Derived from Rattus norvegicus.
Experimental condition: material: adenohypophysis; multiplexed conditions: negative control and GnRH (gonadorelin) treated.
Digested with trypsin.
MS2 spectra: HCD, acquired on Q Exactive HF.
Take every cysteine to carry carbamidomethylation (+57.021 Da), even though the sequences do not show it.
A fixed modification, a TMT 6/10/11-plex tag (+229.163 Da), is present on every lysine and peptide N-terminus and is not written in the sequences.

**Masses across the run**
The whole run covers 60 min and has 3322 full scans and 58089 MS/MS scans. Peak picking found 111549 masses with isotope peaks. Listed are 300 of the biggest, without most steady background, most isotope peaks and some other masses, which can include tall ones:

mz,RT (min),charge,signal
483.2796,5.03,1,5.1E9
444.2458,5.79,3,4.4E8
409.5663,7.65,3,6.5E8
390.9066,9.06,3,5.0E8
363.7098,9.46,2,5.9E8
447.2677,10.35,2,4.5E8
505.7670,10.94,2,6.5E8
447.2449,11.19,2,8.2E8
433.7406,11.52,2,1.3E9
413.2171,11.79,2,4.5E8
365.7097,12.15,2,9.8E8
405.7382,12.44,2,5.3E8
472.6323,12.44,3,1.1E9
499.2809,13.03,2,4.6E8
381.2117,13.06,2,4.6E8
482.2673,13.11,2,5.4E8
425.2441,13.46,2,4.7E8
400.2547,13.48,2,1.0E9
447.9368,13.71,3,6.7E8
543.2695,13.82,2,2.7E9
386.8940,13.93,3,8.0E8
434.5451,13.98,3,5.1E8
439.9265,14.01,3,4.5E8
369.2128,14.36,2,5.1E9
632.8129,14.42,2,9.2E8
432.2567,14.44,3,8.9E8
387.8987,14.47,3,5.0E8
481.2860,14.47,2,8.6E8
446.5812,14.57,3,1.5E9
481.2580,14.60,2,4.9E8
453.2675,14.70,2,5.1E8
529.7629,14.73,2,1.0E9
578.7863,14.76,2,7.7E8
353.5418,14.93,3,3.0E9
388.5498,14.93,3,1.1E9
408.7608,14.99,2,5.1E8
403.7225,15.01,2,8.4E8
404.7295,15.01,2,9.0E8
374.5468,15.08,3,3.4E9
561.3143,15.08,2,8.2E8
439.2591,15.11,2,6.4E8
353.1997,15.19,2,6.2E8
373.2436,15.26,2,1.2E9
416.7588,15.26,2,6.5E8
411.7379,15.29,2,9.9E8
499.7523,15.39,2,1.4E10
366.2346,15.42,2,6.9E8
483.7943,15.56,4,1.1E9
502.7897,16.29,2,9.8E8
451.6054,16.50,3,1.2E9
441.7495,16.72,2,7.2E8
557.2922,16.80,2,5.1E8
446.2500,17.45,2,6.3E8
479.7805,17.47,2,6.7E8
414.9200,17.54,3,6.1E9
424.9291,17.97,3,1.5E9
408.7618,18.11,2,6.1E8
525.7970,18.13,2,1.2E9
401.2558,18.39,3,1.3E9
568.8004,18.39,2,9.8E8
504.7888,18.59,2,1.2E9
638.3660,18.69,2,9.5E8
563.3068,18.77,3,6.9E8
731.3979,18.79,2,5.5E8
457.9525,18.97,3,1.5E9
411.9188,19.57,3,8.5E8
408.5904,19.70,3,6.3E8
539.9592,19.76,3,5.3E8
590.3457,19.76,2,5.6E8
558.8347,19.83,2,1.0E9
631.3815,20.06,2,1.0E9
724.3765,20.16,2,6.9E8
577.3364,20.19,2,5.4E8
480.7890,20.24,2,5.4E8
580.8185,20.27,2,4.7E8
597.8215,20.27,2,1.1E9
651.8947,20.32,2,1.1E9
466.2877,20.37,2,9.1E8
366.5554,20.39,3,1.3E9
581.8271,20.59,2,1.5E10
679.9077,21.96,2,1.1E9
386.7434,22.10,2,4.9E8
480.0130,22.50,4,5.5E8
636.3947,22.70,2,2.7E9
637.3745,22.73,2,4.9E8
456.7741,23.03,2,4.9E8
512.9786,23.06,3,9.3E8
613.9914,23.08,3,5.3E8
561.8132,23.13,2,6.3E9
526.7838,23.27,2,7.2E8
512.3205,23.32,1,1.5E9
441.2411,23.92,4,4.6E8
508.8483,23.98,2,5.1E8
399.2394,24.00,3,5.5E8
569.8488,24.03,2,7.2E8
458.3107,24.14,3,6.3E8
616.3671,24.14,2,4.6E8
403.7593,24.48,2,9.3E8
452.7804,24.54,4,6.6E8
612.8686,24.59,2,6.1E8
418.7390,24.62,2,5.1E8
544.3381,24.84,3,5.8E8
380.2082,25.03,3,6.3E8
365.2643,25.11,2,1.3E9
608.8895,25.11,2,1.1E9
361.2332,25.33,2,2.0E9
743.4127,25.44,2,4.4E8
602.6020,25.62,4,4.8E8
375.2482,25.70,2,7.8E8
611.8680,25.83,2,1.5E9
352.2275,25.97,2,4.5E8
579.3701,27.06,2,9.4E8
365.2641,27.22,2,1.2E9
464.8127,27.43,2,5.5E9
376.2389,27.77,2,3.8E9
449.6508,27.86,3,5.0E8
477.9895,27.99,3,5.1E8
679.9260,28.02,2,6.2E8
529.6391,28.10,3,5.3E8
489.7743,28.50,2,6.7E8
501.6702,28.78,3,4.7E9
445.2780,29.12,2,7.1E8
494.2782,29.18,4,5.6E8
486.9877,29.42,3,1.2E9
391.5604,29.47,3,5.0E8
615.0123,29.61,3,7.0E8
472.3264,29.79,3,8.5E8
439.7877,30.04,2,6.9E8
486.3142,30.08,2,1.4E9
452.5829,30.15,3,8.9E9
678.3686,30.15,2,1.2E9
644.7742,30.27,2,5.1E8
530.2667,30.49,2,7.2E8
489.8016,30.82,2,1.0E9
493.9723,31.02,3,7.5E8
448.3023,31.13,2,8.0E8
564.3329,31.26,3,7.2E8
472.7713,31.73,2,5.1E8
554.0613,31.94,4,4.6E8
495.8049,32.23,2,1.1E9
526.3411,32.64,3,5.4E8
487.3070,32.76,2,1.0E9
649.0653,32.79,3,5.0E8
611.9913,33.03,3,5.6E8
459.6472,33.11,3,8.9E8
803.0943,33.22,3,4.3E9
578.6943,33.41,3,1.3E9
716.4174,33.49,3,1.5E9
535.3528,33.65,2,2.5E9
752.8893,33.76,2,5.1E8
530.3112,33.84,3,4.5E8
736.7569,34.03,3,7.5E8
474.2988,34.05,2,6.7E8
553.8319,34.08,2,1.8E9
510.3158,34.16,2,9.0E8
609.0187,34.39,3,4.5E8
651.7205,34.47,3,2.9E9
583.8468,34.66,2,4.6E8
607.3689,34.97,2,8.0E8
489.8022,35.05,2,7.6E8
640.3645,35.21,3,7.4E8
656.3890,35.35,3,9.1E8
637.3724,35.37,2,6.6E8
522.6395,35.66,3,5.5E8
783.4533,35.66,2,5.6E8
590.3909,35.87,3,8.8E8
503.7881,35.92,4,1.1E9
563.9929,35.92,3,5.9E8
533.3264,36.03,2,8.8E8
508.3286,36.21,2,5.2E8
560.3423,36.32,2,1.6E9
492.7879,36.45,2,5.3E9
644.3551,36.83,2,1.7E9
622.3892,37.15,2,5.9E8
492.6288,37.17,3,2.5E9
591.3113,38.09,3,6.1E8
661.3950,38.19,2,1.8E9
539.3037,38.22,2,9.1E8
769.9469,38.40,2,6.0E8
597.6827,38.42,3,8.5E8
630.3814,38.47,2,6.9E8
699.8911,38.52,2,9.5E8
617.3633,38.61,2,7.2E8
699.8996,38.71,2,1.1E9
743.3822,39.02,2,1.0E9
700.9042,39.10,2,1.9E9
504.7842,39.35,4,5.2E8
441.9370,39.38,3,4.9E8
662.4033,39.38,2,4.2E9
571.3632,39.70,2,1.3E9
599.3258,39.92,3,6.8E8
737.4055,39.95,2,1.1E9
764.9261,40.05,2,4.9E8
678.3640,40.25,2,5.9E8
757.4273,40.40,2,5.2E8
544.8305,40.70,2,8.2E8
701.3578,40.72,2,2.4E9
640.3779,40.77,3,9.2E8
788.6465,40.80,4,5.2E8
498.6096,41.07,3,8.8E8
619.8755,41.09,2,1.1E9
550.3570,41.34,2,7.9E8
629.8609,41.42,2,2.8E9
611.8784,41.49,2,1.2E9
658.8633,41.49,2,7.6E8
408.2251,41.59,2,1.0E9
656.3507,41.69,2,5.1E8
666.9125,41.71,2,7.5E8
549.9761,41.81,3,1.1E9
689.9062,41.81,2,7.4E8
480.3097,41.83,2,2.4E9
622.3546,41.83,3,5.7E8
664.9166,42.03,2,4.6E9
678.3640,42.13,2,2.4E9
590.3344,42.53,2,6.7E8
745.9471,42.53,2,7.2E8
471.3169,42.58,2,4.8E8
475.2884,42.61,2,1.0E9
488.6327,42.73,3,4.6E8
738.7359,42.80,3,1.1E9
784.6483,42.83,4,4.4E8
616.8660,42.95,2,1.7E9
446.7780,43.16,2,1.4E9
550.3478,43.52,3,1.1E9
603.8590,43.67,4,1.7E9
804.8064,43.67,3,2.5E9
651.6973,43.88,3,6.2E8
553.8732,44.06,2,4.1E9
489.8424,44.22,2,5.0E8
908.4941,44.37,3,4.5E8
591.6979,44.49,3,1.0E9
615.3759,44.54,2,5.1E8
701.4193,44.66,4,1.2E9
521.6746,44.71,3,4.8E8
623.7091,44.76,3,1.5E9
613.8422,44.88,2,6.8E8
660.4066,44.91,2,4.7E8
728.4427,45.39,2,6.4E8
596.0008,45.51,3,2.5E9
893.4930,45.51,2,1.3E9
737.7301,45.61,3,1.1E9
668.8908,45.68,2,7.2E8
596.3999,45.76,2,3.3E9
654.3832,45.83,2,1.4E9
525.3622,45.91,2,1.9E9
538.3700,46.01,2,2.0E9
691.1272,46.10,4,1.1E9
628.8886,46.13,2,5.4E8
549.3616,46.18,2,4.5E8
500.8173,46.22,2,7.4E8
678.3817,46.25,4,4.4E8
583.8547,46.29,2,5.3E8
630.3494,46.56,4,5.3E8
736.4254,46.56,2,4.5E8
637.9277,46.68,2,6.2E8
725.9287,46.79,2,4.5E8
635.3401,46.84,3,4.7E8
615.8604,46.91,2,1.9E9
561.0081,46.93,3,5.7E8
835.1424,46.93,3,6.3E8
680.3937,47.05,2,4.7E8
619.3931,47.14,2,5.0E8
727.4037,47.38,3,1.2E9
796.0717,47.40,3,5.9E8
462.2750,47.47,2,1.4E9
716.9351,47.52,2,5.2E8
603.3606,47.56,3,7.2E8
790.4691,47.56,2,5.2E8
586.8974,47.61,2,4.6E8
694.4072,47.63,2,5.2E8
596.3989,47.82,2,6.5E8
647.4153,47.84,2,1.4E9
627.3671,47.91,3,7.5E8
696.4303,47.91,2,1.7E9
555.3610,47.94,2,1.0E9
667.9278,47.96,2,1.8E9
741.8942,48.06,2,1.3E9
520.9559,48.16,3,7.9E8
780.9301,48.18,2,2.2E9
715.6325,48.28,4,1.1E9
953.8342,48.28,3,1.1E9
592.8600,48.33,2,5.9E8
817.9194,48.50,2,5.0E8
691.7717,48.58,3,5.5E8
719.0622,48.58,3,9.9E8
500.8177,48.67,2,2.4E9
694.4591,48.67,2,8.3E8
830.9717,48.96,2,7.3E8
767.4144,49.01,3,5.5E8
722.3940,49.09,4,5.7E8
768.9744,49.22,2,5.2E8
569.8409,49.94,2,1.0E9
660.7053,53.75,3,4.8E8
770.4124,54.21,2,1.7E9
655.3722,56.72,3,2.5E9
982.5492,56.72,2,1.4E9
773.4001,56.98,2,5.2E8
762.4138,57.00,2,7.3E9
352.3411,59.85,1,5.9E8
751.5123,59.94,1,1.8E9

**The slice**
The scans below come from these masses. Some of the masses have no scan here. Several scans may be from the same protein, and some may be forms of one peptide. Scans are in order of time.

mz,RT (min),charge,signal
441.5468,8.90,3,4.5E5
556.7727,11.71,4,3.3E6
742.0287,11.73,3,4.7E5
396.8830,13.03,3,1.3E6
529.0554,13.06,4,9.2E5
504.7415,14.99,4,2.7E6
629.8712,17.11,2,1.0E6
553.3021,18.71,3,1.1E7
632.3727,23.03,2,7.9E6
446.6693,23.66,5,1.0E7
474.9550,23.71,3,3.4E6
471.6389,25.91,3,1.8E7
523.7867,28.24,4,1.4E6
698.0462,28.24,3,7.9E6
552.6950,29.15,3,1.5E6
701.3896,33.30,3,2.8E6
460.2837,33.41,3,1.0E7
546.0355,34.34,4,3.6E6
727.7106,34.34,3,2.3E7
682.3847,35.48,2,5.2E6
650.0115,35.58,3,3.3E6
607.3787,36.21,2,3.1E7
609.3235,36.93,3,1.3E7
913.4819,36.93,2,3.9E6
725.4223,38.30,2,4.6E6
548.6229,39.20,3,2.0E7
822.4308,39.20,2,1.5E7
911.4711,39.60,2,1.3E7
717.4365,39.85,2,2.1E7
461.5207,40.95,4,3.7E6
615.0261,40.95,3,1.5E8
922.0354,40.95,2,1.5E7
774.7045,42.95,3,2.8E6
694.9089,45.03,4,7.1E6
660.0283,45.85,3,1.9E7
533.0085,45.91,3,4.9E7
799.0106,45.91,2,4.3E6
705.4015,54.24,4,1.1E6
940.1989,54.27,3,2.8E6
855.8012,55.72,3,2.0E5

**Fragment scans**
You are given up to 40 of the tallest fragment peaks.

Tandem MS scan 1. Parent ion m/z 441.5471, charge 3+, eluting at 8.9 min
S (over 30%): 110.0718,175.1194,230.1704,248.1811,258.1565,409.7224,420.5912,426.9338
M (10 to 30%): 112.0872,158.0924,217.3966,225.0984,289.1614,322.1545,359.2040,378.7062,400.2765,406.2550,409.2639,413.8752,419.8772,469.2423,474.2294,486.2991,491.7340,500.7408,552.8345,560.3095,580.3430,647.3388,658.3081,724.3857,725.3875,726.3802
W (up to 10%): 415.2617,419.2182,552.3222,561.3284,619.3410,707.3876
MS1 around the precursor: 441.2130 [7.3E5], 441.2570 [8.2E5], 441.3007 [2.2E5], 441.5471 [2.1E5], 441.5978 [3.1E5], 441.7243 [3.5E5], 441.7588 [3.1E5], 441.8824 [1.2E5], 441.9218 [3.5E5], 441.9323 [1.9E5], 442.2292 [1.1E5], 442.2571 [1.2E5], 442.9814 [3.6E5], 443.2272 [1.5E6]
Top hit: IGCSHTDM(ox)R selected as M+1
Confidence in the match: 98%
Explained peaks: 110.0718 is immonium H, 112.0872 is immonium R-NH3, 158.0924 is y1-NH3, 175.1194 is y1, 230.1704 is intact tag, 258.1565 is y2-CH4SO, 322.1545 is y2, 400.2765 is b2, 419.8772 is p-CH4SO³⁺, 474.2294 is y4-CH4SO, 491.7340 is b7-H2O²⁺, 500.7408 is b7²⁺, 560.3095 is b3, 619.3410 is a4, 647.3388 is b4

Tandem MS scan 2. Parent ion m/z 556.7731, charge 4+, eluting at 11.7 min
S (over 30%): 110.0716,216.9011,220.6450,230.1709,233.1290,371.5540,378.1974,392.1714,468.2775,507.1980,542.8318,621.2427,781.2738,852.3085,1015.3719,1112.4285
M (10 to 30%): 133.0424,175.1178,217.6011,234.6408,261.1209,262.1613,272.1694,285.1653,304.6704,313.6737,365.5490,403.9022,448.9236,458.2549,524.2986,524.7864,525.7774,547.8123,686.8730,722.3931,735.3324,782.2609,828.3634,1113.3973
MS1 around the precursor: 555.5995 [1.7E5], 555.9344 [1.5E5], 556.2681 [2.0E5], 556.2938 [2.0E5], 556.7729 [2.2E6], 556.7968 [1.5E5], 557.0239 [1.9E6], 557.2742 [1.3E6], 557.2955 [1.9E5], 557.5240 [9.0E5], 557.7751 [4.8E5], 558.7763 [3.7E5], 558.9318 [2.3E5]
Top hit: THTGEKPYACNDCGR
Confidence in the match: 99%
Explained peaks: 110.0716 is immonium H, 133.0424 is immonium C(cam), 175.1178 is y1, 230.1709 is intact tag, 233.1290 is int PY-CO, 234.6408 is b2²⁺, 261.1209 is int PY, 285.1653 is b3²⁺, 304.6704 is b4-H2O²⁺, 313.6737 is b4²⁺, 371.5540 is b6³⁺, 378.1974 is b5²⁺, 392.1714 is y3, 403.9022 is b7³⁺, 458.2549 is b8³⁺, 468.2775 is b2, 507.1980 is y4, 547.8123 is b6-H2O²⁺, 621.2427 is y5, 686.8730 is b8²⁺, 722.3931 is b9²⁺, 735.3324 is y10²⁺, 781.2738 is y6, 828.3634 is y12²⁺, 852.3085 is y7, 1015.3719 is y8, 1112.4285 is y9

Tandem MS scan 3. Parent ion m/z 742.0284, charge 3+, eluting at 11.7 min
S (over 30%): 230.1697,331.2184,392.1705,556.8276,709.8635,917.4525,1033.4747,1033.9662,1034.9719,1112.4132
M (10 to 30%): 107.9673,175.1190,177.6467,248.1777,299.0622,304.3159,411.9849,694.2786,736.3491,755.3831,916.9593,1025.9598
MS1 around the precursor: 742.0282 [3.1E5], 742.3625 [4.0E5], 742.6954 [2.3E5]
Same neutral mass as scan 2, at another charge and at about the same time. The peaks in common include scan 2's y1, y3 and y9.
Top hit: THTGEKPYACNDCGR
Confidence in the match: 90%
Explained peaks: 175.1190 is y1, 230.1697 is intact tag, 331.2184 is b1, 392.1705 is y3, 556.8276 is b6²⁺, 736.3491 is p-NH3³⁺, 755.3831 is b5, 916.9593 is b12²⁺, 1112.4132 is y9

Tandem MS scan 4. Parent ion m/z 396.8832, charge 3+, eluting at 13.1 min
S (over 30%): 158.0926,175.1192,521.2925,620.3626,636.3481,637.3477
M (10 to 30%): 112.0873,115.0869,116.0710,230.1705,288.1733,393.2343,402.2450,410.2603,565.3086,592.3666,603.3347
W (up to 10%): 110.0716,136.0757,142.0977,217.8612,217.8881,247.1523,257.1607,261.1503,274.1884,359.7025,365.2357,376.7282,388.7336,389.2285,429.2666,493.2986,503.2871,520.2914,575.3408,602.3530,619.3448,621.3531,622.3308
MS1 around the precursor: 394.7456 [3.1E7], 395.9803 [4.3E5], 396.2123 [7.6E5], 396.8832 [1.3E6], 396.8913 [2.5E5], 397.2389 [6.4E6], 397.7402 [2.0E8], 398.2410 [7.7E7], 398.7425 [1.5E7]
Top hit: QYGIHADR
Confidence in the match: 40%
Explained peaks: 110.0716 is immonium H, 112.0873 is immonium R-NH3, 136.0757 is immonium Y, 158.0926 is y1-NH3, 175.1192 is y1, 230.1705 is intact tag, 493.2986 is a2, 503.2871 is b2-H2O, 521.2925 is b2

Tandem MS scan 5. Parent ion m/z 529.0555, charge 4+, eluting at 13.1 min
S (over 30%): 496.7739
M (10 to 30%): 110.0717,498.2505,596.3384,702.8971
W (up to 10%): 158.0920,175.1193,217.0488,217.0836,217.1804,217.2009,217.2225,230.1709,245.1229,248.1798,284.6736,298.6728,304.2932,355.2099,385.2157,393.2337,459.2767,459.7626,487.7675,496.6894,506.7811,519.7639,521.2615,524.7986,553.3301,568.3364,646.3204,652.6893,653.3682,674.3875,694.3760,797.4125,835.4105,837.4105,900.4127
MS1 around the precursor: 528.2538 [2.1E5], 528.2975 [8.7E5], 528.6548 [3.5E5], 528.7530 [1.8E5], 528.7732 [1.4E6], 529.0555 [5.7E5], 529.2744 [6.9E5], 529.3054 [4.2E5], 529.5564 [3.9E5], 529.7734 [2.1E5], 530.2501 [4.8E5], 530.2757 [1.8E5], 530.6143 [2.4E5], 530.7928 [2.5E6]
Top hit: TQHIGNQEENKK
Confidence in the match: 90%
Explained peaks: 110.0717 is immonium H, 230.1709 is intact tag, 298.6728 is b3²⁺, 355.2099 is b4²⁺, 459.2767 is b2, 524.7986 is p-NH3⁴⁺, 553.3301 is y5²⁺, 568.3364 is a3, 596.3384 is b3, 674.3875 is y7²⁺, 694.3760 is y8-NH3²⁺, 702.8971 is y8²⁺

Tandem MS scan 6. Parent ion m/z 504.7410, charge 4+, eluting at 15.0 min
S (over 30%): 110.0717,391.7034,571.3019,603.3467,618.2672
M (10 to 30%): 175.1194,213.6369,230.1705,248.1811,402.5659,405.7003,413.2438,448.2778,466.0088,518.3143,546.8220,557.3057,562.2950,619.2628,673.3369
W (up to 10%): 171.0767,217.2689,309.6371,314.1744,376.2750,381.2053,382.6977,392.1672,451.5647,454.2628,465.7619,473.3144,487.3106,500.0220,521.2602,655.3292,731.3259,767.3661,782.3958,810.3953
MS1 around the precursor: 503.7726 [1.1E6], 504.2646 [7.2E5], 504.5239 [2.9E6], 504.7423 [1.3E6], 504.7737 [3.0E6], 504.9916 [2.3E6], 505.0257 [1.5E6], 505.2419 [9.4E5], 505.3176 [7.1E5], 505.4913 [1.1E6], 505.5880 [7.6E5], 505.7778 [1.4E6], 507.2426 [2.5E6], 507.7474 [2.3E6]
Top hit: SHTGERPFPCPECGR
Confidence in the match: 90%
Explained peaks: 110.0717 is immonium H, 175.1194 is y1, 230.1705 is intact tag, 309.6371 is y5²⁺, 381.2053 is b8³⁺, 392.1672 is y3, 454.2628 is b2, 562.2950 is b8-H2O²⁺, 571.3019 is b8²⁺, 618.2672 is y5, 731.3259 is y12²⁺

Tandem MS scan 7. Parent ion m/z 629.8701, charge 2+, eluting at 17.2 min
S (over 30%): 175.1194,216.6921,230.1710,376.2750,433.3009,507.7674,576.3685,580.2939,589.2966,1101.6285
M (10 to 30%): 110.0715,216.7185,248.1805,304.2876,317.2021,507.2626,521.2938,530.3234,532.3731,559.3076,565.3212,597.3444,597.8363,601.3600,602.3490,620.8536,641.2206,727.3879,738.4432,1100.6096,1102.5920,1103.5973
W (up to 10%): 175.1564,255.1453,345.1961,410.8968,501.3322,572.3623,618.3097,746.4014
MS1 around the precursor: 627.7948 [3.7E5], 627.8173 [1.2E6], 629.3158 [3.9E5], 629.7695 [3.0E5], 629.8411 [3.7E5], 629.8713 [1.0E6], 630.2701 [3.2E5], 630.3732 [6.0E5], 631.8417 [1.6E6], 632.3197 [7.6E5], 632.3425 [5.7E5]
Top hit: GFSPQHK
Confidence in the match: 35%
Explained peaks: 110.0715 is immonium H, 230.1710 is intact tag, 376.2750 is y1, 521.2938 is b3, 620.8536 is p-H2O²⁺, 738.4432 is y4, 746.4014 is b5

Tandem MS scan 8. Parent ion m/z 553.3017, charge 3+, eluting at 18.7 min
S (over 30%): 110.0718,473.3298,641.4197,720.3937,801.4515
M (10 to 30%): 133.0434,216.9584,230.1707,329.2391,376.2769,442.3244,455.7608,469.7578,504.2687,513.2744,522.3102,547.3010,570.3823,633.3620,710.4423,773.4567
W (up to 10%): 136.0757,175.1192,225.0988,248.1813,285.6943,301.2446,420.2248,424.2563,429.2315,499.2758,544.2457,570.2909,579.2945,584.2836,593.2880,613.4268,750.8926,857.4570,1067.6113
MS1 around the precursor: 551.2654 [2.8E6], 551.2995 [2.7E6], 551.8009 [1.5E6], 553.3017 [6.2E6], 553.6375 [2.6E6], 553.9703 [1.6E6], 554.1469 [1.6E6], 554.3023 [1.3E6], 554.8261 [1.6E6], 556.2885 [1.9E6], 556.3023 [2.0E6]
Top hit: VIQACHSCPK
Confidence in the match: 99%
Explained peaks: 110.0718 is immonium H, 133.0434 is immonium C(cam), 225.0988 is int HS, 230.1707 is intact tag, 301.2446 is a1, 329.2391 is b1, 376.2769 is y1, 420.2248 is y5-H2O²⁺, 429.2315 is y5²⁺, 442.3244 is b2, 469.7578 is b6²⁺, 473.3298 is y2, 504.2687 is b7-H2O²⁺, 513.2744 is b7²⁺, 547.3010 is p-H2O³⁺, 570.3823 is b3, 584.2836 is b8-H2O²⁺, 593.2880 is b8²⁺, 613.4268 is a4, 633.3620 is y3, 641.4197 is b4, 720.3937 is y4, 773.4567 is a5, 801.4515 is b5, 857.4570 is y5

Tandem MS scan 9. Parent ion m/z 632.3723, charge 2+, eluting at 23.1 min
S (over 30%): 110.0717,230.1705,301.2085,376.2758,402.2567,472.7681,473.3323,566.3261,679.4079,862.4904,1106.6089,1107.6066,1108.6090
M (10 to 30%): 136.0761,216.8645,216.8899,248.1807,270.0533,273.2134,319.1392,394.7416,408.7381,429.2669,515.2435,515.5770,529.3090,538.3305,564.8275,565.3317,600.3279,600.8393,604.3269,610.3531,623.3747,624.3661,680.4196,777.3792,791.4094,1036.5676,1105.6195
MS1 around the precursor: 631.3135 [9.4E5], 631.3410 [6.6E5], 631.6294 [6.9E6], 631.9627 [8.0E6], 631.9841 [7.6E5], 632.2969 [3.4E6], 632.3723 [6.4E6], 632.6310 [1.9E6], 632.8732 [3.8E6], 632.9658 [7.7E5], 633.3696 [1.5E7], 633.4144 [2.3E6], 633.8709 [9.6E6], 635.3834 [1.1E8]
Top hit: ATPYEPK
Confidence in the match: 98%
Explained peaks: 136.0761 is immonium Y, 230.1705 is intact tag, 273.2134 is a1, 301.2085 is b1, 376.2758 is y1, 402.2567 is b2, 473.3323 is y2, 623.3747 is p-H2O²⁺, 791.4094 is b5, 862.4904 is y5

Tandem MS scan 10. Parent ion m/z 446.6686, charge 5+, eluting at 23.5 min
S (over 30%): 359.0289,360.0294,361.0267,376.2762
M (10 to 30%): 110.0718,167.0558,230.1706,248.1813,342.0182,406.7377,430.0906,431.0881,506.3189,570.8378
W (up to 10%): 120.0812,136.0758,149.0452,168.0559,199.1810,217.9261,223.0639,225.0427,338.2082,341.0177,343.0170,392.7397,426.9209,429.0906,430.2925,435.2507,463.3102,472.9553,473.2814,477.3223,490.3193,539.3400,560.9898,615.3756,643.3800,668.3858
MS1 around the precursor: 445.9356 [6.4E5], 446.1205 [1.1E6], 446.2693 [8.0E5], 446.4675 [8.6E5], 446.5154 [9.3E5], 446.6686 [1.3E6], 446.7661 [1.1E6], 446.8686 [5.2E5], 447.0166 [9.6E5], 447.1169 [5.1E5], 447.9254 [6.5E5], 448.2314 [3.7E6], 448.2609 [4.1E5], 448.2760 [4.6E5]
Top hit: NSLAAPPLNLPSAHLQK
Confidence in the match: 60%
Explained peaks: 110.0718 is immonium H, 230.1706 is intact tag, 376.2762 is y1, 615.3756 is b4, 668.3858 is b5-H2O

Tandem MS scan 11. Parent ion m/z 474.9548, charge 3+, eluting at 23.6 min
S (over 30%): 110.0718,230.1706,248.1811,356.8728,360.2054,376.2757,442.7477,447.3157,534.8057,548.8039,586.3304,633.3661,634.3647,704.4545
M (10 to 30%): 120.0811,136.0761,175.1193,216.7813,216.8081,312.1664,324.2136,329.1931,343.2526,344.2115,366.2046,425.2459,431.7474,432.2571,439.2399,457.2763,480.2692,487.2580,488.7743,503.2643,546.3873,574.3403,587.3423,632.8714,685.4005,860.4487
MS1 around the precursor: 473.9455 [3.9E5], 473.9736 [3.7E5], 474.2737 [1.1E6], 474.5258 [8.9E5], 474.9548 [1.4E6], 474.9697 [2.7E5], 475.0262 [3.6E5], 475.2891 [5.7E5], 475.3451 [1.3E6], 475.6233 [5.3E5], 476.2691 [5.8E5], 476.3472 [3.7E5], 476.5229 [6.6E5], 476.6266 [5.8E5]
Top hit: RAFDSAVAK
Confidence in the match: 99%
Explained peaks: 120.0811 is immonium F, 230.1706 is intact tag, 344.2115 is y5-NH3²⁺, 360.2054 is b4²⁺, 376.2757 is y1, 439.2399 is b6²⁺, 447.3157 is y2, 488.7743 is b7²⁺, 704.4545 is y5, 860.4487 is b6-NH3

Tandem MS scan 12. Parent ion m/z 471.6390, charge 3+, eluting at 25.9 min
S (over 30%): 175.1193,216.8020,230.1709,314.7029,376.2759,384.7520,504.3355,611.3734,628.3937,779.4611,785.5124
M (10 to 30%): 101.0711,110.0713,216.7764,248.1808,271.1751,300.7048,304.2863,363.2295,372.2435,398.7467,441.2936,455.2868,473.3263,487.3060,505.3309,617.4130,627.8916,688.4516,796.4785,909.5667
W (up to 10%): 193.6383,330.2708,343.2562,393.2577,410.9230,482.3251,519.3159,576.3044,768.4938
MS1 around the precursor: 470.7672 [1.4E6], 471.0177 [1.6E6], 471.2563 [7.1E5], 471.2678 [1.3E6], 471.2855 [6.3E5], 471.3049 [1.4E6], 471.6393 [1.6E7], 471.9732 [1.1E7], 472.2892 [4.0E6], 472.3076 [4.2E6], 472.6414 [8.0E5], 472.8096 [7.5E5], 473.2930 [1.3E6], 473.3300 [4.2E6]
Top hit: RLEPAIQK
Confidence in the match: 99%
Explained peaks: 101.0711 is immonium Q, 193.6383 is b1²⁺, 230.1709 is intact tag, 300.7048 is y3-NH3²⁺, 314.7029 is b3²⁺, 363.2295 is b4²⁺, 376.2759 is y1, 384.7520 is y5-NH3²⁺, 393.2577 is y5²⁺, 398.7467 is b5²⁺, 455.2868 is b6²⁺, 482.3251 is b2-NH3, 487.3060 is y2-NH3, 504.3355 is y2, 519.3159 is b7²⁺, 611.3734 is b3-NH3, 617.4130 is y3, 628.3937 is b3, 688.4516 is y4, 768.4938 is y5-NH3, 779.4611 is b5-NH3, 785.5124 is y5, 796.4785 is b5, 909.5667 is b6

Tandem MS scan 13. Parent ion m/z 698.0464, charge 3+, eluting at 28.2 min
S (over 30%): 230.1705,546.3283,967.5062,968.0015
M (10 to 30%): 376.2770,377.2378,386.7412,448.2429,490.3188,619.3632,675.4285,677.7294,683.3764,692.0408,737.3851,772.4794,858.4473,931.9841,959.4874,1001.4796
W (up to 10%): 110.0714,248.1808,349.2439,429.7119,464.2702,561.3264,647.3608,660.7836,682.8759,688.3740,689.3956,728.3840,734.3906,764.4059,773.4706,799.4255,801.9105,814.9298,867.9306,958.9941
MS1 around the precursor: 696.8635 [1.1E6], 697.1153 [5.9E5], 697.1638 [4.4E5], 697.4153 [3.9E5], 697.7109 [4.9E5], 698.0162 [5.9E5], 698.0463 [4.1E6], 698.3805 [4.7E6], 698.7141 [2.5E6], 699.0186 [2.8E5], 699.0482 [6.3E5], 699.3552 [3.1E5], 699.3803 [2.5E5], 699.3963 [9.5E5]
Top hit: FSTYASDKDENK
Confidence in the match: 99%
Explained peaks: 230.1705 is intact tag, 349.2439 is a1, 376.2770 is y1, 377.2378 is b1, 464.2702 is b2, 490.3188 is y2, 546.3283 is y5²⁺, 619.3632 is y3, 647.3608 is y7²⁺, 682.8759 is y8²⁺, 683.3764 is y8²⁺ 13C, 692.0408 is p-H2O³⁺, 728.3840 is b4, 734.3906 is y4, 737.3851 is b9²⁺, 764.4059 is y9²⁺, 799.4255 is b5, 801.9105 is b10²⁺, 814.9298 is y10²⁺, 858.4473 is y11²⁺, 1001.4796 is b7

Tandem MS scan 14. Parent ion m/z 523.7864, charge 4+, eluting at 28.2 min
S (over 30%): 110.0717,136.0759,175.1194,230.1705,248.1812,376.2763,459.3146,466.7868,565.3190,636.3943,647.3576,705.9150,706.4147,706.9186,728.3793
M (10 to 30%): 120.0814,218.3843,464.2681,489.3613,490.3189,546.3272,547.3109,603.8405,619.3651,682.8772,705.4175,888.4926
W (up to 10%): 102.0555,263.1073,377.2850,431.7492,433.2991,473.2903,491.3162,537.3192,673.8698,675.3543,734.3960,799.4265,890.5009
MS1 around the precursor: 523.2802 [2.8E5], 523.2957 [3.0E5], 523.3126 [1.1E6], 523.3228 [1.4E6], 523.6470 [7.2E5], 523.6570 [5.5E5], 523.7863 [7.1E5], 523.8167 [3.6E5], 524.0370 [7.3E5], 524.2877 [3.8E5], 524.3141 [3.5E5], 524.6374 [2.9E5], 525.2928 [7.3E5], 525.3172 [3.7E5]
Same neutral mass as scan 13, in a different charge state and at about the same time. Recurring here: scan 13's b5, y1, y2, y3, y4, y5²⁺, y7²⁺ and y8²⁺.
Top hit: FSTYASDKDENK
Confidence in the match: 99%
Explained peaks: 102.0555 is immonium E, 120.0814 is immonium F, 136.0759 is immonium Y, 230.1705 is intact tag, 376.2763 is y1, 464.2681 is b2, 473.2903 is y2-NH3, 490.3189 is y2, 537.3192 is a3, 546.3272 is y5²⁺, 547.3109 is b3-H2O, 565.3190 is b3, 603.8405 is y6²⁺, 619.3651 is y3, 647.3576 is y7²⁺, 673.8698 is y8-H2O²⁺, 675.3543 is int SDKD, 682.8772 is y8²⁺, 728.3793 is b4, 734.3960 is y4, 799.4265 is b5

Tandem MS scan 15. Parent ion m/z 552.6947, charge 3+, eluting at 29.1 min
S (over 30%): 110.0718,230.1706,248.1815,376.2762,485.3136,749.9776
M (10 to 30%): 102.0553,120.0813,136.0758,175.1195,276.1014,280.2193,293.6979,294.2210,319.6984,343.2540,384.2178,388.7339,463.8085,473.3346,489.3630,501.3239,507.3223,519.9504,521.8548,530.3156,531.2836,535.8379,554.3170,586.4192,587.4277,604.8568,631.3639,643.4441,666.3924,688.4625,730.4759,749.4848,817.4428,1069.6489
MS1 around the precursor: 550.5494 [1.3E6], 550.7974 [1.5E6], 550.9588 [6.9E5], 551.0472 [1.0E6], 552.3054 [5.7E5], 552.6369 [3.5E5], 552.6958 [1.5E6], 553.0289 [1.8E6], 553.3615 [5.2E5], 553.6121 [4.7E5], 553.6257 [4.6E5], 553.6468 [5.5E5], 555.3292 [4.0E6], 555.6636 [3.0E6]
Top hit: KPIQ(deam)SGPLK
Confidence in the match: 95%
Explained peaks: 230.1706 is intact tag, 294.2210 is b1²⁺, 376.2762 is y1, 463.8085 is b4²⁺, 489.3630 is y2, 507.3223 is b5²⁺, 535.8379 is b6²⁺, 586.4192 is y3, 587.4277 is b1, 643.4441 is y4, 730.4759 is y5, 1069.6489 is y8

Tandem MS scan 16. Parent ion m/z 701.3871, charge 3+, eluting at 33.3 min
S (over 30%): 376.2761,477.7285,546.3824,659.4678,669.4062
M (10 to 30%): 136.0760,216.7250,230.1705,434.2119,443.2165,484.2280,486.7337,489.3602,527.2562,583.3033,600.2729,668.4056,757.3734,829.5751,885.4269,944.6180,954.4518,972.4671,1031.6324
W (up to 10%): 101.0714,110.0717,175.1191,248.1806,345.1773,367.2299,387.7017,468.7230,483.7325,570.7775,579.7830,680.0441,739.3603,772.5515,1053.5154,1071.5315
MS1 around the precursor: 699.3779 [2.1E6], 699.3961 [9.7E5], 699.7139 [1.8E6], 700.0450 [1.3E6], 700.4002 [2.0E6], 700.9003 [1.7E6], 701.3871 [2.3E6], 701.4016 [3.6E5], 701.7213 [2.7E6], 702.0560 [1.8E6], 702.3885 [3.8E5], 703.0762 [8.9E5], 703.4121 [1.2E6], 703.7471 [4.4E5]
Top hit: HTDSSQSVSN(deam)GLIGIK
Confidence in the match: 98%
Explained peaks: 101.0714 is immonium Q, 110.0717 is immonium H, 230.1705 is intact tag, 367.2299 is b1, 376.2761 is y1, 434.2119 is b6-H2O²⁺, 443.2165 is b6²⁺, 477.7285 is b7-H2O²⁺, 486.7337 is b7²⁺, 489.3602 is y2, 546.3824 is y3, 570.7775 is b9-H2O²⁺, 579.7830 is b9²⁺, 583.3033 is b3, 659.4678 is y4, 739.3603 is b5-H2O, 757.3734 is b5, 772.5515 is y5, 829.5751 is y6, 885.4269 is b6, 954.4518 is b7-H2O, 972.4671 is b7, 1031.6324 is y8, 1053.5154 is b8-H2O, 1071.5315 is b8

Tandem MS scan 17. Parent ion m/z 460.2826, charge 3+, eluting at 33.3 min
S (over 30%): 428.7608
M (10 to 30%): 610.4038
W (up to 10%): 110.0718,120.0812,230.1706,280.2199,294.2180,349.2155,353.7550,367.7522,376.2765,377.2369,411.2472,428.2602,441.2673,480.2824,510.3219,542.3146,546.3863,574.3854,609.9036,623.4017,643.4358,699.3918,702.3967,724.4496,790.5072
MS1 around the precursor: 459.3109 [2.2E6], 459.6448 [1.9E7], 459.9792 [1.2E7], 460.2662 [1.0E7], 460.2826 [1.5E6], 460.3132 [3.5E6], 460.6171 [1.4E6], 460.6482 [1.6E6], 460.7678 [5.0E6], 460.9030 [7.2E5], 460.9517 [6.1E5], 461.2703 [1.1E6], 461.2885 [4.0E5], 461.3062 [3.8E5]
Top hit: PNTLTLVHVR
Confidence in the match: 90%
Explained peaks: 110.0718 is immonium H, 230.1706 is intact tag, 411.2472 is y3, 441.2673 is b2, 510.3219 is y4, 542.3146 is b3, 623.4017 is y5, 724.4496 is y6

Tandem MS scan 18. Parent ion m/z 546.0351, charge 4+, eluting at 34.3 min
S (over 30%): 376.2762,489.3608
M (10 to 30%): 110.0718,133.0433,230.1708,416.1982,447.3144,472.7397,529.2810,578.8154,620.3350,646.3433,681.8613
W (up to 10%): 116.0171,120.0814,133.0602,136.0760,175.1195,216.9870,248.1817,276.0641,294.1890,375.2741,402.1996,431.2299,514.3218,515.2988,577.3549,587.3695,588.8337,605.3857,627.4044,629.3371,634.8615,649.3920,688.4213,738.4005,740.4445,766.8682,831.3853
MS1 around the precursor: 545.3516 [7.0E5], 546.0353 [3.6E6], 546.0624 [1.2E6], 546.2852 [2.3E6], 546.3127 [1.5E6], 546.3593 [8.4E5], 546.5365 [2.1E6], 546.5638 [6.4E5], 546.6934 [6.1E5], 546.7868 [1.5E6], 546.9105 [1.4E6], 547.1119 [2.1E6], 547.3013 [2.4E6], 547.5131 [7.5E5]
Top hit: M(ox)TESHLLVTCDCLK
Confidence in the match: 99%
Explained peaks: 110.0718 is immonium H, 133.0433 is immonium C(cam), 230.1708 is intact tag, 276.0641 is int CD, 376.2762 is y1, 416.1982 is b5²⁺, 472.7397 is b6²⁺, 489.3608 is y2, 529.2810 is b7²⁺, 578.8154 is b8²⁺, 620.3350 is b9-H2O²⁺, 629.3371 is b9²⁺, 649.3920 is y3, 766.8682 is b11²⁺, 831.3853 is b5

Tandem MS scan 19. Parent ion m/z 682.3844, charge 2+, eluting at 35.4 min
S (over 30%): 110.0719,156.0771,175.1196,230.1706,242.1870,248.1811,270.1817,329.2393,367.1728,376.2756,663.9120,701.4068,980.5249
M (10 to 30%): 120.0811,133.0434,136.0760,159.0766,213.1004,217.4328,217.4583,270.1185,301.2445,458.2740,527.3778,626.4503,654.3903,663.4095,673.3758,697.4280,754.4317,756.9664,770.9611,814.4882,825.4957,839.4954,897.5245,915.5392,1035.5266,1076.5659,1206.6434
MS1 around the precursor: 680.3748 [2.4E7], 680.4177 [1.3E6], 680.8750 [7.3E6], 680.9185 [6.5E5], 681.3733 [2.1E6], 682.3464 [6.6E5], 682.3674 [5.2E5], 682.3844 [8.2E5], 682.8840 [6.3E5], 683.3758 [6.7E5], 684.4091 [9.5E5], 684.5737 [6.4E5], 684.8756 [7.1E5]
Top hit: VSCVLSSNLR
Confidence in the match: 90%
Explained peaks: 133.0434 is immonium C(cam), 175.1196 is y1, 230.1706 is intact tag, 301.2445 is a1, 329.2393 is b1, 673.3758 is p-H2O²⁺, 1035.5266 is y9, 1076.5659 is b8

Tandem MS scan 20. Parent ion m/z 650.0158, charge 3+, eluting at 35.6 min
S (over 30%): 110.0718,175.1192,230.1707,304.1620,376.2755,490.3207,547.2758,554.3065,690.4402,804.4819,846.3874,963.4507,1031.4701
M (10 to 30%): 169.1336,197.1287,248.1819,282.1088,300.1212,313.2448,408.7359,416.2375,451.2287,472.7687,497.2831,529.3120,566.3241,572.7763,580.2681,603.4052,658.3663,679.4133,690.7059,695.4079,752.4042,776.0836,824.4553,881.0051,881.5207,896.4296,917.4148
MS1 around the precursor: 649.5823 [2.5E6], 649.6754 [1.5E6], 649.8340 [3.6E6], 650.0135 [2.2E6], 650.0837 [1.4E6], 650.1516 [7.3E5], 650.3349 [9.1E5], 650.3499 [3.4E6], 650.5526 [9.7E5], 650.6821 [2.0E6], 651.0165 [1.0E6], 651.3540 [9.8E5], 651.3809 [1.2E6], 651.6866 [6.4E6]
Top hit: DAMPSDANLNSINK
Confidence in the match: 99%
Explained peaks: 230.1707 is intact tag, 282.1088 is int PSD-H2O, 300.1212 is int PSD, 376.2755 is y1, 416.2375 is b2, 490.3207 is y2, 547.2758 is b3, 603.4052 is y3, 690.4402 is y4, 804.4819 is y5, 846.3874 is b6, 917.4148 is b7, 1031.4701 is b8

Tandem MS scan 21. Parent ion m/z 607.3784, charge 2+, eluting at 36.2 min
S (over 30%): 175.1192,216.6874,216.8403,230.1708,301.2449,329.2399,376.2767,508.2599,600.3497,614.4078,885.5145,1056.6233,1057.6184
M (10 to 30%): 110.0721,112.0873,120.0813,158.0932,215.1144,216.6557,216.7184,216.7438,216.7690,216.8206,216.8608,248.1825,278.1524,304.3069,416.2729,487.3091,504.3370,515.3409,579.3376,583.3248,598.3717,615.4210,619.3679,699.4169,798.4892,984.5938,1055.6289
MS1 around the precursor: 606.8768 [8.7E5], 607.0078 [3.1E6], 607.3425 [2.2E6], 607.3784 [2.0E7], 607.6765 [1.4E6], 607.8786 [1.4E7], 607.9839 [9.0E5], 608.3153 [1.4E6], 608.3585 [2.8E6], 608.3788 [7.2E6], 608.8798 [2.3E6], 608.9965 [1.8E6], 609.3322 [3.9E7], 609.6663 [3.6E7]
Top hit: VSVVPLGTGR
Confidence in the match: 99%
Explained peaks: 112.0873 is immonium R-NH3, 158.0932 is y1-NH3, 175.1192 is y1, 215.1144 is y2-NH3, 230.1708 is intact tag, 301.2449 is a1, 329.2399 is b1, 416.2729 is b2, 515.3409 is b3, 583.3248 is y6-NH3, 598.3717 is p-H2O²⁺, 600.3497 is y6, 614.4078 is b4, 699.4169 is y7, 798.4892 is y8, 885.5145 is y9

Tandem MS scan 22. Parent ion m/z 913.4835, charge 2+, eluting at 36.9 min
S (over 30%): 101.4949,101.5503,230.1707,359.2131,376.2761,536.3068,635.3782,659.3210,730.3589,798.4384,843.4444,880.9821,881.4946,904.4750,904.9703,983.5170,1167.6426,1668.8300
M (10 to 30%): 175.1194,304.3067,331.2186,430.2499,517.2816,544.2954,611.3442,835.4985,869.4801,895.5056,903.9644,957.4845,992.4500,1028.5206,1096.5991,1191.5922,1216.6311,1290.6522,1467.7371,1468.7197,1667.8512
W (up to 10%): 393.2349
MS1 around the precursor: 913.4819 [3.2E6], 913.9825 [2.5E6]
Top hit: EANDALNAYVCK
Confidence in the match: 99%
Explained peaks: 230.1707 is intact tag, 331.2186 is a1, 359.2131 is b1, 376.2761 is y1, 430.2499 is b2, 536.3068 is y2, 544.2954 is b3, 635.3782 is y3, 659.3210 is b4, 730.3589 is b5, 798.4384 is y4, 843.4444 is b6, 869.4801 is y5, 904.4750 is p-H2O²⁺, 904.9703 is p-NH3²⁺, 957.4845 is b7, 983.5170 is y6, 1028.5206 is b8, 1096.5991 is y7, 1167.6426 is y8, 1191.5922 is b9, 1290.6522 is b10, 1467.7371 is y11

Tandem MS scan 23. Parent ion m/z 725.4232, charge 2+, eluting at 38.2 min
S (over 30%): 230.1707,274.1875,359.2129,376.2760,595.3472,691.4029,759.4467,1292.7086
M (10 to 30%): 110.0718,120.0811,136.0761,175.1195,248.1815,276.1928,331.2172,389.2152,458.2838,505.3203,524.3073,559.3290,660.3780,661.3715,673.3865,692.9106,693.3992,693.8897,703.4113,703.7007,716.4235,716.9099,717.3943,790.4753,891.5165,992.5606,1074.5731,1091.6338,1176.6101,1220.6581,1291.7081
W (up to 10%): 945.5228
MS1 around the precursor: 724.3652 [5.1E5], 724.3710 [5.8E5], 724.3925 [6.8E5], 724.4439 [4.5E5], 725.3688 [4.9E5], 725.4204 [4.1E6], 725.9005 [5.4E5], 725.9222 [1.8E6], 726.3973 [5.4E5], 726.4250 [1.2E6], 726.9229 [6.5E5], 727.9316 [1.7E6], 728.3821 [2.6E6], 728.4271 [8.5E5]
Top hit: EVTTVWEK
Confidence in the match: 99%
Explained peaks: 230.1707 is intact tag, 331.2172 is a1, 359.2129 is b1, 376.2760 is y1, 458.2838 is b2, 505.3203 is y2, 559.3290 is b3, 660.3780 is b4, 673.3865 is y3-H2O, 691.4029 is y3, 716.4235 is p-H2O²⁺, 716.9099 is p-NH3²⁺, 759.4467 is b5, 790.4753 is y4, 891.5165 is y5, 945.5228 is b6, 992.5606 is y6, 1074.5731 is b7, 1091.6338 is y7

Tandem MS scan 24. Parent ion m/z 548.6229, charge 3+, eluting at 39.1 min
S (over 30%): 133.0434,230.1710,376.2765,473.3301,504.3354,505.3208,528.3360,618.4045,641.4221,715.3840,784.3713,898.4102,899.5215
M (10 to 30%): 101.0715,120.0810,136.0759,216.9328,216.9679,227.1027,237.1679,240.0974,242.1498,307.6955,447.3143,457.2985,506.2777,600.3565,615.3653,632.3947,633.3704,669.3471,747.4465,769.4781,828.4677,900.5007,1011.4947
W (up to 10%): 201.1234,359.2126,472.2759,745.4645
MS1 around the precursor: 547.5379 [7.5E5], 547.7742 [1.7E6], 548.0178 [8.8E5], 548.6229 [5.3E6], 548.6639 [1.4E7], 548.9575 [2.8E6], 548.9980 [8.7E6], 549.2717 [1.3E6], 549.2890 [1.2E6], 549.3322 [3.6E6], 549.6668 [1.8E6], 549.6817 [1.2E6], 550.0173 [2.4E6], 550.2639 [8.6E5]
Top hit: EFYDNLCPK
Confidence in the match: 99%
Explained peaks: 120.0810 is immonium F, 133.0434 is immonium C(cam), 136.0759 is immonium Y, 230.1710 is intact tag, 237.1679 is y2²⁺, 359.2126 is b1, 376.2765 is y1, 473.3301 is y2, 506.2777 is b2, 633.3704 is y3, 669.3471 is b3, 784.3713 is b4, 898.4102 is b5, 1011.4947 is b6

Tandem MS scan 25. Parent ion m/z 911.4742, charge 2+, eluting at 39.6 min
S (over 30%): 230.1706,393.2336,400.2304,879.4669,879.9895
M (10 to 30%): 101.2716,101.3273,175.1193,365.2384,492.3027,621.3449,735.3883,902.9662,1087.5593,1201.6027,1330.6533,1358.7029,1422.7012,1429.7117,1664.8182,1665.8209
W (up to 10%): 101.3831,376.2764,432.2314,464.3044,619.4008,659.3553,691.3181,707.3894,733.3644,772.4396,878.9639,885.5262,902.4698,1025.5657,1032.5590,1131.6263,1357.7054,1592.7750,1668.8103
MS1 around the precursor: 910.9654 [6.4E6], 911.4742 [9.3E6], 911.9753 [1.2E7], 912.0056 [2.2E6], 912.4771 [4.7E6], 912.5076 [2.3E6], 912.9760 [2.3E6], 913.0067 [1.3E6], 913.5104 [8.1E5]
Top hit: YVENPSLVLNCER
Confidence in the match: 99%
Explained peaks: 175.1193 is y1, 230.1706 is intact tag, 365.2384 is a1, 393.2336 is b1, 464.3044 is a2, 492.3027 is b2, 621.3449 is b3, 691.3181 is y5, 707.3894 is a4, 735.3883 is b4, 902.4698 is p-H2O²⁺, 902.9662 is p-NH3²⁺, 1032.5590 is b7, 1087.5593 is y9, 1131.6263 is b8, 1201.6027 is y10, 1330.6533 is y11, 1429.7117 is y12

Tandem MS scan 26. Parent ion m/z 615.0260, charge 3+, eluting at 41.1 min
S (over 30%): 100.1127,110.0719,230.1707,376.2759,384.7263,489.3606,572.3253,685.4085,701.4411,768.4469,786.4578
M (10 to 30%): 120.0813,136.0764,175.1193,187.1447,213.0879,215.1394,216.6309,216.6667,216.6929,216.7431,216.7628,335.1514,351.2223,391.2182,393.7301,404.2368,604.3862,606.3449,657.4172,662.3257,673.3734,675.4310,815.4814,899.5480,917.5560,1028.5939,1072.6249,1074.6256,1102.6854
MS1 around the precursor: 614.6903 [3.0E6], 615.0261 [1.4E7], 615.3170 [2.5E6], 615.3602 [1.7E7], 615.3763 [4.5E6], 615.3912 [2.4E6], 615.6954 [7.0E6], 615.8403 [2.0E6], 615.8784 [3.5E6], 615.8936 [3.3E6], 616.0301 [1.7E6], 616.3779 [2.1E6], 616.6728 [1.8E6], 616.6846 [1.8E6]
Top hit: SSPAITLENPDIK
Confidence in the match: 99%
Explained peaks: 187.1447 is int IT-CO, 213.0879 is int PD, 215.1394 is int IT, 230.1707 is intact tag, 351.2223 is y4²⁺, 376.2759 is y1, 404.2368 is b2, 489.3606 is y2, 572.3253 is b4, 604.3862 is y3, 657.4172 is a5, 685.4085 is b5, 701.4411 is y4, 768.4469 is b6-H2O, 786.4578 is b6, 815.4814 is y5, 899.5480 is b7, 1028.5939 is b8

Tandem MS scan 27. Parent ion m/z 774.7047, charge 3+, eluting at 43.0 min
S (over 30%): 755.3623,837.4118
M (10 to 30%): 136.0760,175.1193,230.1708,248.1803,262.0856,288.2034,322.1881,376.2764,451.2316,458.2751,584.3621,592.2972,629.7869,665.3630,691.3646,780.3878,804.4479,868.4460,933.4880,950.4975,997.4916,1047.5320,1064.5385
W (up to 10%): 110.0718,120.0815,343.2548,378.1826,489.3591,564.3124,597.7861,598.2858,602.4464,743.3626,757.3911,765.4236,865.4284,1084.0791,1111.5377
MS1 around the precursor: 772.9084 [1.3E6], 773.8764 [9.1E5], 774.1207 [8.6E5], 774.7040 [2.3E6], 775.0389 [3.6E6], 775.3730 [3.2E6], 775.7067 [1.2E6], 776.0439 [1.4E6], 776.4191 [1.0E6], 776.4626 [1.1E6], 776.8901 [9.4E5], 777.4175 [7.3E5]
Top hit: M(ox)SQYLENM(ox)NIGDTIEFR
Confidence in the match: 99%
Explained peaks: 120.0815 is immonium F, 136.0760 is immonium Y, 175.1193 is y1, 230.1708 is intact tag, 262.0856 is int NM(ox), 322.1881 is y2, 451.2316 is y3, 564.3124 is y4, 592.2972 is b3, 665.3630 is y5, 691.3646 is b4-CH4SO, 755.3623 is b4, 780.3878 is y6, 804.4479 is b5-CH4SO, 837.4118 is y7, 868.4460 is b5, 933.4880 is b6-CH4SO, 950.4975 is y8, 997.4916 is b6, 1047.5320 is b7-CH4SO, 1064.5385 is y9, 1111.5377 is b7

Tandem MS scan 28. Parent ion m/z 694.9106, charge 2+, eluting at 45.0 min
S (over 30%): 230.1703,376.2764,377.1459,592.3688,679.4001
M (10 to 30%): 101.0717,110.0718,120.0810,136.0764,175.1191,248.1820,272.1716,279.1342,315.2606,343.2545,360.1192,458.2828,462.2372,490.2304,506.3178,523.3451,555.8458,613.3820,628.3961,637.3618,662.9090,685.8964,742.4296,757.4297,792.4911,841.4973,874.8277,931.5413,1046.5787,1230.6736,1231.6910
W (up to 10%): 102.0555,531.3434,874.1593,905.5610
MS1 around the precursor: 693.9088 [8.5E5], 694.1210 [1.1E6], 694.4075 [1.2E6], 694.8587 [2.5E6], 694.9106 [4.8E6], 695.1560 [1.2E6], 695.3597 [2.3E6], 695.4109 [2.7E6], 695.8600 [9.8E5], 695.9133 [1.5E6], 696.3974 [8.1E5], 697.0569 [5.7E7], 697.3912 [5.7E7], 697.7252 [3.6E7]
Top hit: IDGNLVIRPY
Confidence in the match: 99%
Explained peaks: 136.0764 is immonium Y, 230.1703 is intact tag, 279.1342 is y2, 315.2606 is a1, 343.2545 is b1, 458.2828 is b2, 555.8458 is b8²⁺, 685.8964 is p-H2O²⁺, 742.4296 is b5, 841.4973 is b6, 931.5413 is y8

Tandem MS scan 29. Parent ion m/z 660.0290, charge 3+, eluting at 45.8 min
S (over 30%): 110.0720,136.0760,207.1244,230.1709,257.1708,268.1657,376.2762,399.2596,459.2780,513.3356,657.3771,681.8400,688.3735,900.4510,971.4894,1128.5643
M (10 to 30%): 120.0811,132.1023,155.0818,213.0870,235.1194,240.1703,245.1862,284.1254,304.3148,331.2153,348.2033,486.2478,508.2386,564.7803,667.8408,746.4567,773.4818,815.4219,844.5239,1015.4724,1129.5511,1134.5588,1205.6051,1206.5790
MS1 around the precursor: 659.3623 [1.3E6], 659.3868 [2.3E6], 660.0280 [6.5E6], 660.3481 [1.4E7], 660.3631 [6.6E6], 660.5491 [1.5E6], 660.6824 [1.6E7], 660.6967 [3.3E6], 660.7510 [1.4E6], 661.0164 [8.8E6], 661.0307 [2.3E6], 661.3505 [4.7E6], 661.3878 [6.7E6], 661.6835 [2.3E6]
Top hit: ESLEPDAYALFHK
Confidence in the match: 99%
Explained peaks: 110.0720 is immonium H, 120.0811 is immonium F, 136.0760 is immonium Y, 213.0870 is int PD, 230.1709 is intact tag, 257.1708 is y2²⁺, 284.1254 is int PDA, 331.2153 is a1, 376.2762 is y1, 513.3356 is y2, 688.3735 is b4, 773.4818 is y4, 844.5239 is y5, 900.4510 is b6, 971.4894 is b7, 1134.5588 is b8

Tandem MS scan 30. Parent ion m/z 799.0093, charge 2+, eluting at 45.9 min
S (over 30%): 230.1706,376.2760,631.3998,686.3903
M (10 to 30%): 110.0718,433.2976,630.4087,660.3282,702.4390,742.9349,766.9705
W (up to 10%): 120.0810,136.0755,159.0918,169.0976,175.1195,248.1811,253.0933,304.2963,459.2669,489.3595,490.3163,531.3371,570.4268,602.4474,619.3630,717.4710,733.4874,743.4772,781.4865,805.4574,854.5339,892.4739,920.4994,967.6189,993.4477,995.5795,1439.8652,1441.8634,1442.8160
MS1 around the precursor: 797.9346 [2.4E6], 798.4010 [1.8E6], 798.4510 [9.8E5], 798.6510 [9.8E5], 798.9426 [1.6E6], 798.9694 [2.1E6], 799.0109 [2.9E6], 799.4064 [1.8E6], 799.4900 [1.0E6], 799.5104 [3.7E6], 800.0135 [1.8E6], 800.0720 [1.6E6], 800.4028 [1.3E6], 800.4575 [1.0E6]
Top hit: STLVLHDLLK
Confidence in the match: 99%
Explained peaks: 110.0718 is immonium H, 230.1706 is intact tag, 376.2760 is y1, 489.3595 is y2, 531.3371 is b3, 602.4474 is y3, 630.4087 is b4, 717.4710 is y4, 743.4772 is b5, 854.5339 is y5, 967.6189 is y6, 995.5795 is b7

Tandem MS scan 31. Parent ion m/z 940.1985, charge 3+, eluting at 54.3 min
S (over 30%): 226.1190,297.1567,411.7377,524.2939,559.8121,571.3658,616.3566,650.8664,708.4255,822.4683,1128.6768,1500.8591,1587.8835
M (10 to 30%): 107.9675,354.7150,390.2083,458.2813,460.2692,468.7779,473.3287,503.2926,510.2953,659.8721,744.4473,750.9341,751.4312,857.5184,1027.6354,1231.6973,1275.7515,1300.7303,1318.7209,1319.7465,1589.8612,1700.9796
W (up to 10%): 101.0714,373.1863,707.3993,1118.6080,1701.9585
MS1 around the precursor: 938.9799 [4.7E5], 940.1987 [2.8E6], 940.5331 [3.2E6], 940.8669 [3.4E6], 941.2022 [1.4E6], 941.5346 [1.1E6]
Top hit: DIIHNPQALSPQFTGILQLLQSR
Confidence in the match: 99%
Explained peaks: 101.0714 is immonium Q, 226.1190 is int PQ, 297.1567 is int PQA, 354.7150 is b4²⁺, 373.1863 is y3-NH3, 390.2083 is y3, 411.7377 is b5²⁺, 458.2813 is b2, 460.2692 is b6²⁺, 503.2926 is y4, 524.2939 is b7²⁺, 559.8121 is b8²⁺, 571.3658 is b3, 616.3566 is b9²⁺, 650.8664 is b10-H2O²⁺, 659.8721 is b10²⁺, 708.4255 is b4, 744.4473 is y6, 750.9341 is y13²⁺, 751.4312 is y13²⁺ 13C, 822.4683 is b5, 857.5184 is y7, 1027.6354 is y9, 1118.6080 is b8, 1128.6768 is y10, 1231.6973 is b9, 1275.7515 is y11, 1300.7303 is b10-H2O, 1318.7209 is b10, 1500.8591 is y13, 1587.8835 is y14, 1700.9796 is y15

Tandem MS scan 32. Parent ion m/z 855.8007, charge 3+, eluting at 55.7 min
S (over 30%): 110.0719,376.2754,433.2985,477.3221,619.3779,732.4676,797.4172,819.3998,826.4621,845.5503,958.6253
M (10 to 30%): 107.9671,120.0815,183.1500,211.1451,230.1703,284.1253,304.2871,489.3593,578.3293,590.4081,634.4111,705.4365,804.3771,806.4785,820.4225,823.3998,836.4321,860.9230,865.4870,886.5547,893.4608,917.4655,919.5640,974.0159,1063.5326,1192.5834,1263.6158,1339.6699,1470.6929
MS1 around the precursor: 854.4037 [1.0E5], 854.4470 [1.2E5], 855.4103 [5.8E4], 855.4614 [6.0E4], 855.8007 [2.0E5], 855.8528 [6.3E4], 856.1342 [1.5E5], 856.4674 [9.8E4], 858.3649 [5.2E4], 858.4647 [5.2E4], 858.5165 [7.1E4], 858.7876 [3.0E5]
Top hit: TTTTSVQDEFMHLLLWGK
Confidence in the match: 99%
Explained peaks: 110.0719 is immonium H, 120.0815 is immonium F, 230.1703 is intact tag, 376.2754 is y1, 433.2985 is y2, 619.3779 is y3, 732.4676 is y4, 804.3771 is b12²⁺, 845.5503 is y5, 860.9230 is b13²⁺, 917.4655 is b14²⁺, 958.6253 is y6, 974.0159 is b15²⁺, 1063.5326 is b8, 1192.5834 is b9, 1339.6699 is b10, 1470.6929 is b11

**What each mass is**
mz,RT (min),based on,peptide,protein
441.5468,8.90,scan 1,IGCSHTDM(ox)R selected as M+1,Nsmce2
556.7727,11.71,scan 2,THTGEKPYACNDCGR,Znf672
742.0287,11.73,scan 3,THTGEKPYACNDCGR,Znf672
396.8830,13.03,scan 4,QYGIHADR (only a guess),"Nsmce2, if the peptide is right"
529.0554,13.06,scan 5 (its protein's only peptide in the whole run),TQHIGNQEENKK,Ptprc (rests on one peptide)
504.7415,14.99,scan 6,SHTGERPFPCPECGR,Znf672
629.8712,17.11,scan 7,GFSPQHK (only a guess),"Ppp3ca, if the peptide is right"
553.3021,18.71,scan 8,VIQACHSCPK,Asb4
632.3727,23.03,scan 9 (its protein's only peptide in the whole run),ATPYEPK,Dpyd (rests on one peptide)
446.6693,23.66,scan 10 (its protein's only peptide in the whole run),NSLAAPPLNLPSAHLQK (uncertain),"Flrt1, if the peptide is right (rests on one peptide)"
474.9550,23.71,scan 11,RAFDSAVAK,Immt
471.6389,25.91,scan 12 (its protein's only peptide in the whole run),RLEPAIQK,Stx17 (rests on one peptide)
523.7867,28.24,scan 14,FSTYASDKDENK,Zc3h15
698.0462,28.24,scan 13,FSTYASDKDENK,Zc3h15
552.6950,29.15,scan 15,KPIQ(deam)SGPLK,Immt
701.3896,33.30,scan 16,HTDSSQSVSN(deam)GLIGIK,Anapc4
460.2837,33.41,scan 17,PNTLTLVHVR,Nup155
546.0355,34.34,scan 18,M(ox)TESHLLVTCDCLK,Appl1
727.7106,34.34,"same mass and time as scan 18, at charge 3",M(ox)TESHLLVTCDCLK,Appl1
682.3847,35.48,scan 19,VSCVLSSNLR,Anapc4
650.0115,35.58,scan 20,DAMPSDANLNSINK,Ppp3ca
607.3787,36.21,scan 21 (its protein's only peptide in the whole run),VSVVPLGTGR,Ebp (rests on one peptide)
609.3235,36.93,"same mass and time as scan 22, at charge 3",EANDALNAYVCK,Ints3
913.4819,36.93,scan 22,EANDALNAYVCK,Ints3
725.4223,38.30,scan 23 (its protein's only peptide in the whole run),EVTTVWEK,Tbc1d1 (rests on one peptide)
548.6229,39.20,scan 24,EFYDNLCPK,Abr
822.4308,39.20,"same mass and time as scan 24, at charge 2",EFYDNLCPK,Abr
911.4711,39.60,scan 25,YVENPSLVLNCER,Nup155
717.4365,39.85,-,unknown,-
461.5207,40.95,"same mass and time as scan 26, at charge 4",SSPAITLENPDIK,Cyb5r3
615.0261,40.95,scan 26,SSPAITLENPDIK,Cyb5r3
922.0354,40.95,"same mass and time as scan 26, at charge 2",SSPAITLENPDIK,Cyb5r3
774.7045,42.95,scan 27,M(ox)SQYLENM(ox)NIGDTIEFR,Cyb5r3
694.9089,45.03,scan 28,IDGNLVIRPY,Cyb5r3
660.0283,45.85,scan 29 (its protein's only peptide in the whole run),ESLEPDAYALFHK,Rnf31 (rests on one peptide)
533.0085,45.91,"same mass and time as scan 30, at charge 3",STLVLHDLLK,Abr (or a close relative)
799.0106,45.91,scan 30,STLVLHDLLK,Abr (or a close relative)
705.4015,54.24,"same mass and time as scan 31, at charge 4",DIIHNPQALSPQFTGILQLLQSR,Ints3
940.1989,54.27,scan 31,DIIHNPQALSPQFTGILQLLQSR,Ints3
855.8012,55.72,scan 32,TTTTSVQDEFMHLLLWGK,Anapc4

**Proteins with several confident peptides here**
- Scans 2, 3 and 6: 2 peptides of Zinc finger protein 672 (Znf672, Q642B2). These scans cover residues 251-265 and 307-321 of its 468 residues.
- Scans 11 and 15: 2 peptides of MICOS complex subunit Mic60 (Immt, Q3KR86). These scans cover residues 102-110 and 395-403 of its 609 residues.
- Scans 16, 19 and 32: 3 peptides of Anaphase-promoting complex subunit 4 (Anapc4, A0ABK0LM14). These scans cover residues 309-326, 618-633 and 744-753 of its 821 residues.
- Scans 17 and 25: 2 peptides of Nuclear pore complex protein Nup155 (Nup155, P37199). These scans cover residues 381-390 and 1333-1345 of its 1390 residues.
- Scans 22 and 31: 2 peptides of Integrator complex subunit 3 (Ints3, D3ZUT9). These scans cover residues 69-80 and 272-294 of its 1066 residues.
- Scans 24 and 30: 2 peptides of Active breakpoint cluster region-related protein (Abr, A0A0G2JTR4). These scans cover residues 152-160 and 246-255 of its 859 residues. 1 of the peptides could also come from a close relative.
- Scans 26, 27 and 28: 3 peptides of NADH-cytochrome b5 reductase 3 (Cyb5r3, P20070). These scans cover residues 30-42, 85-94 and 127-143 of its 301 residues.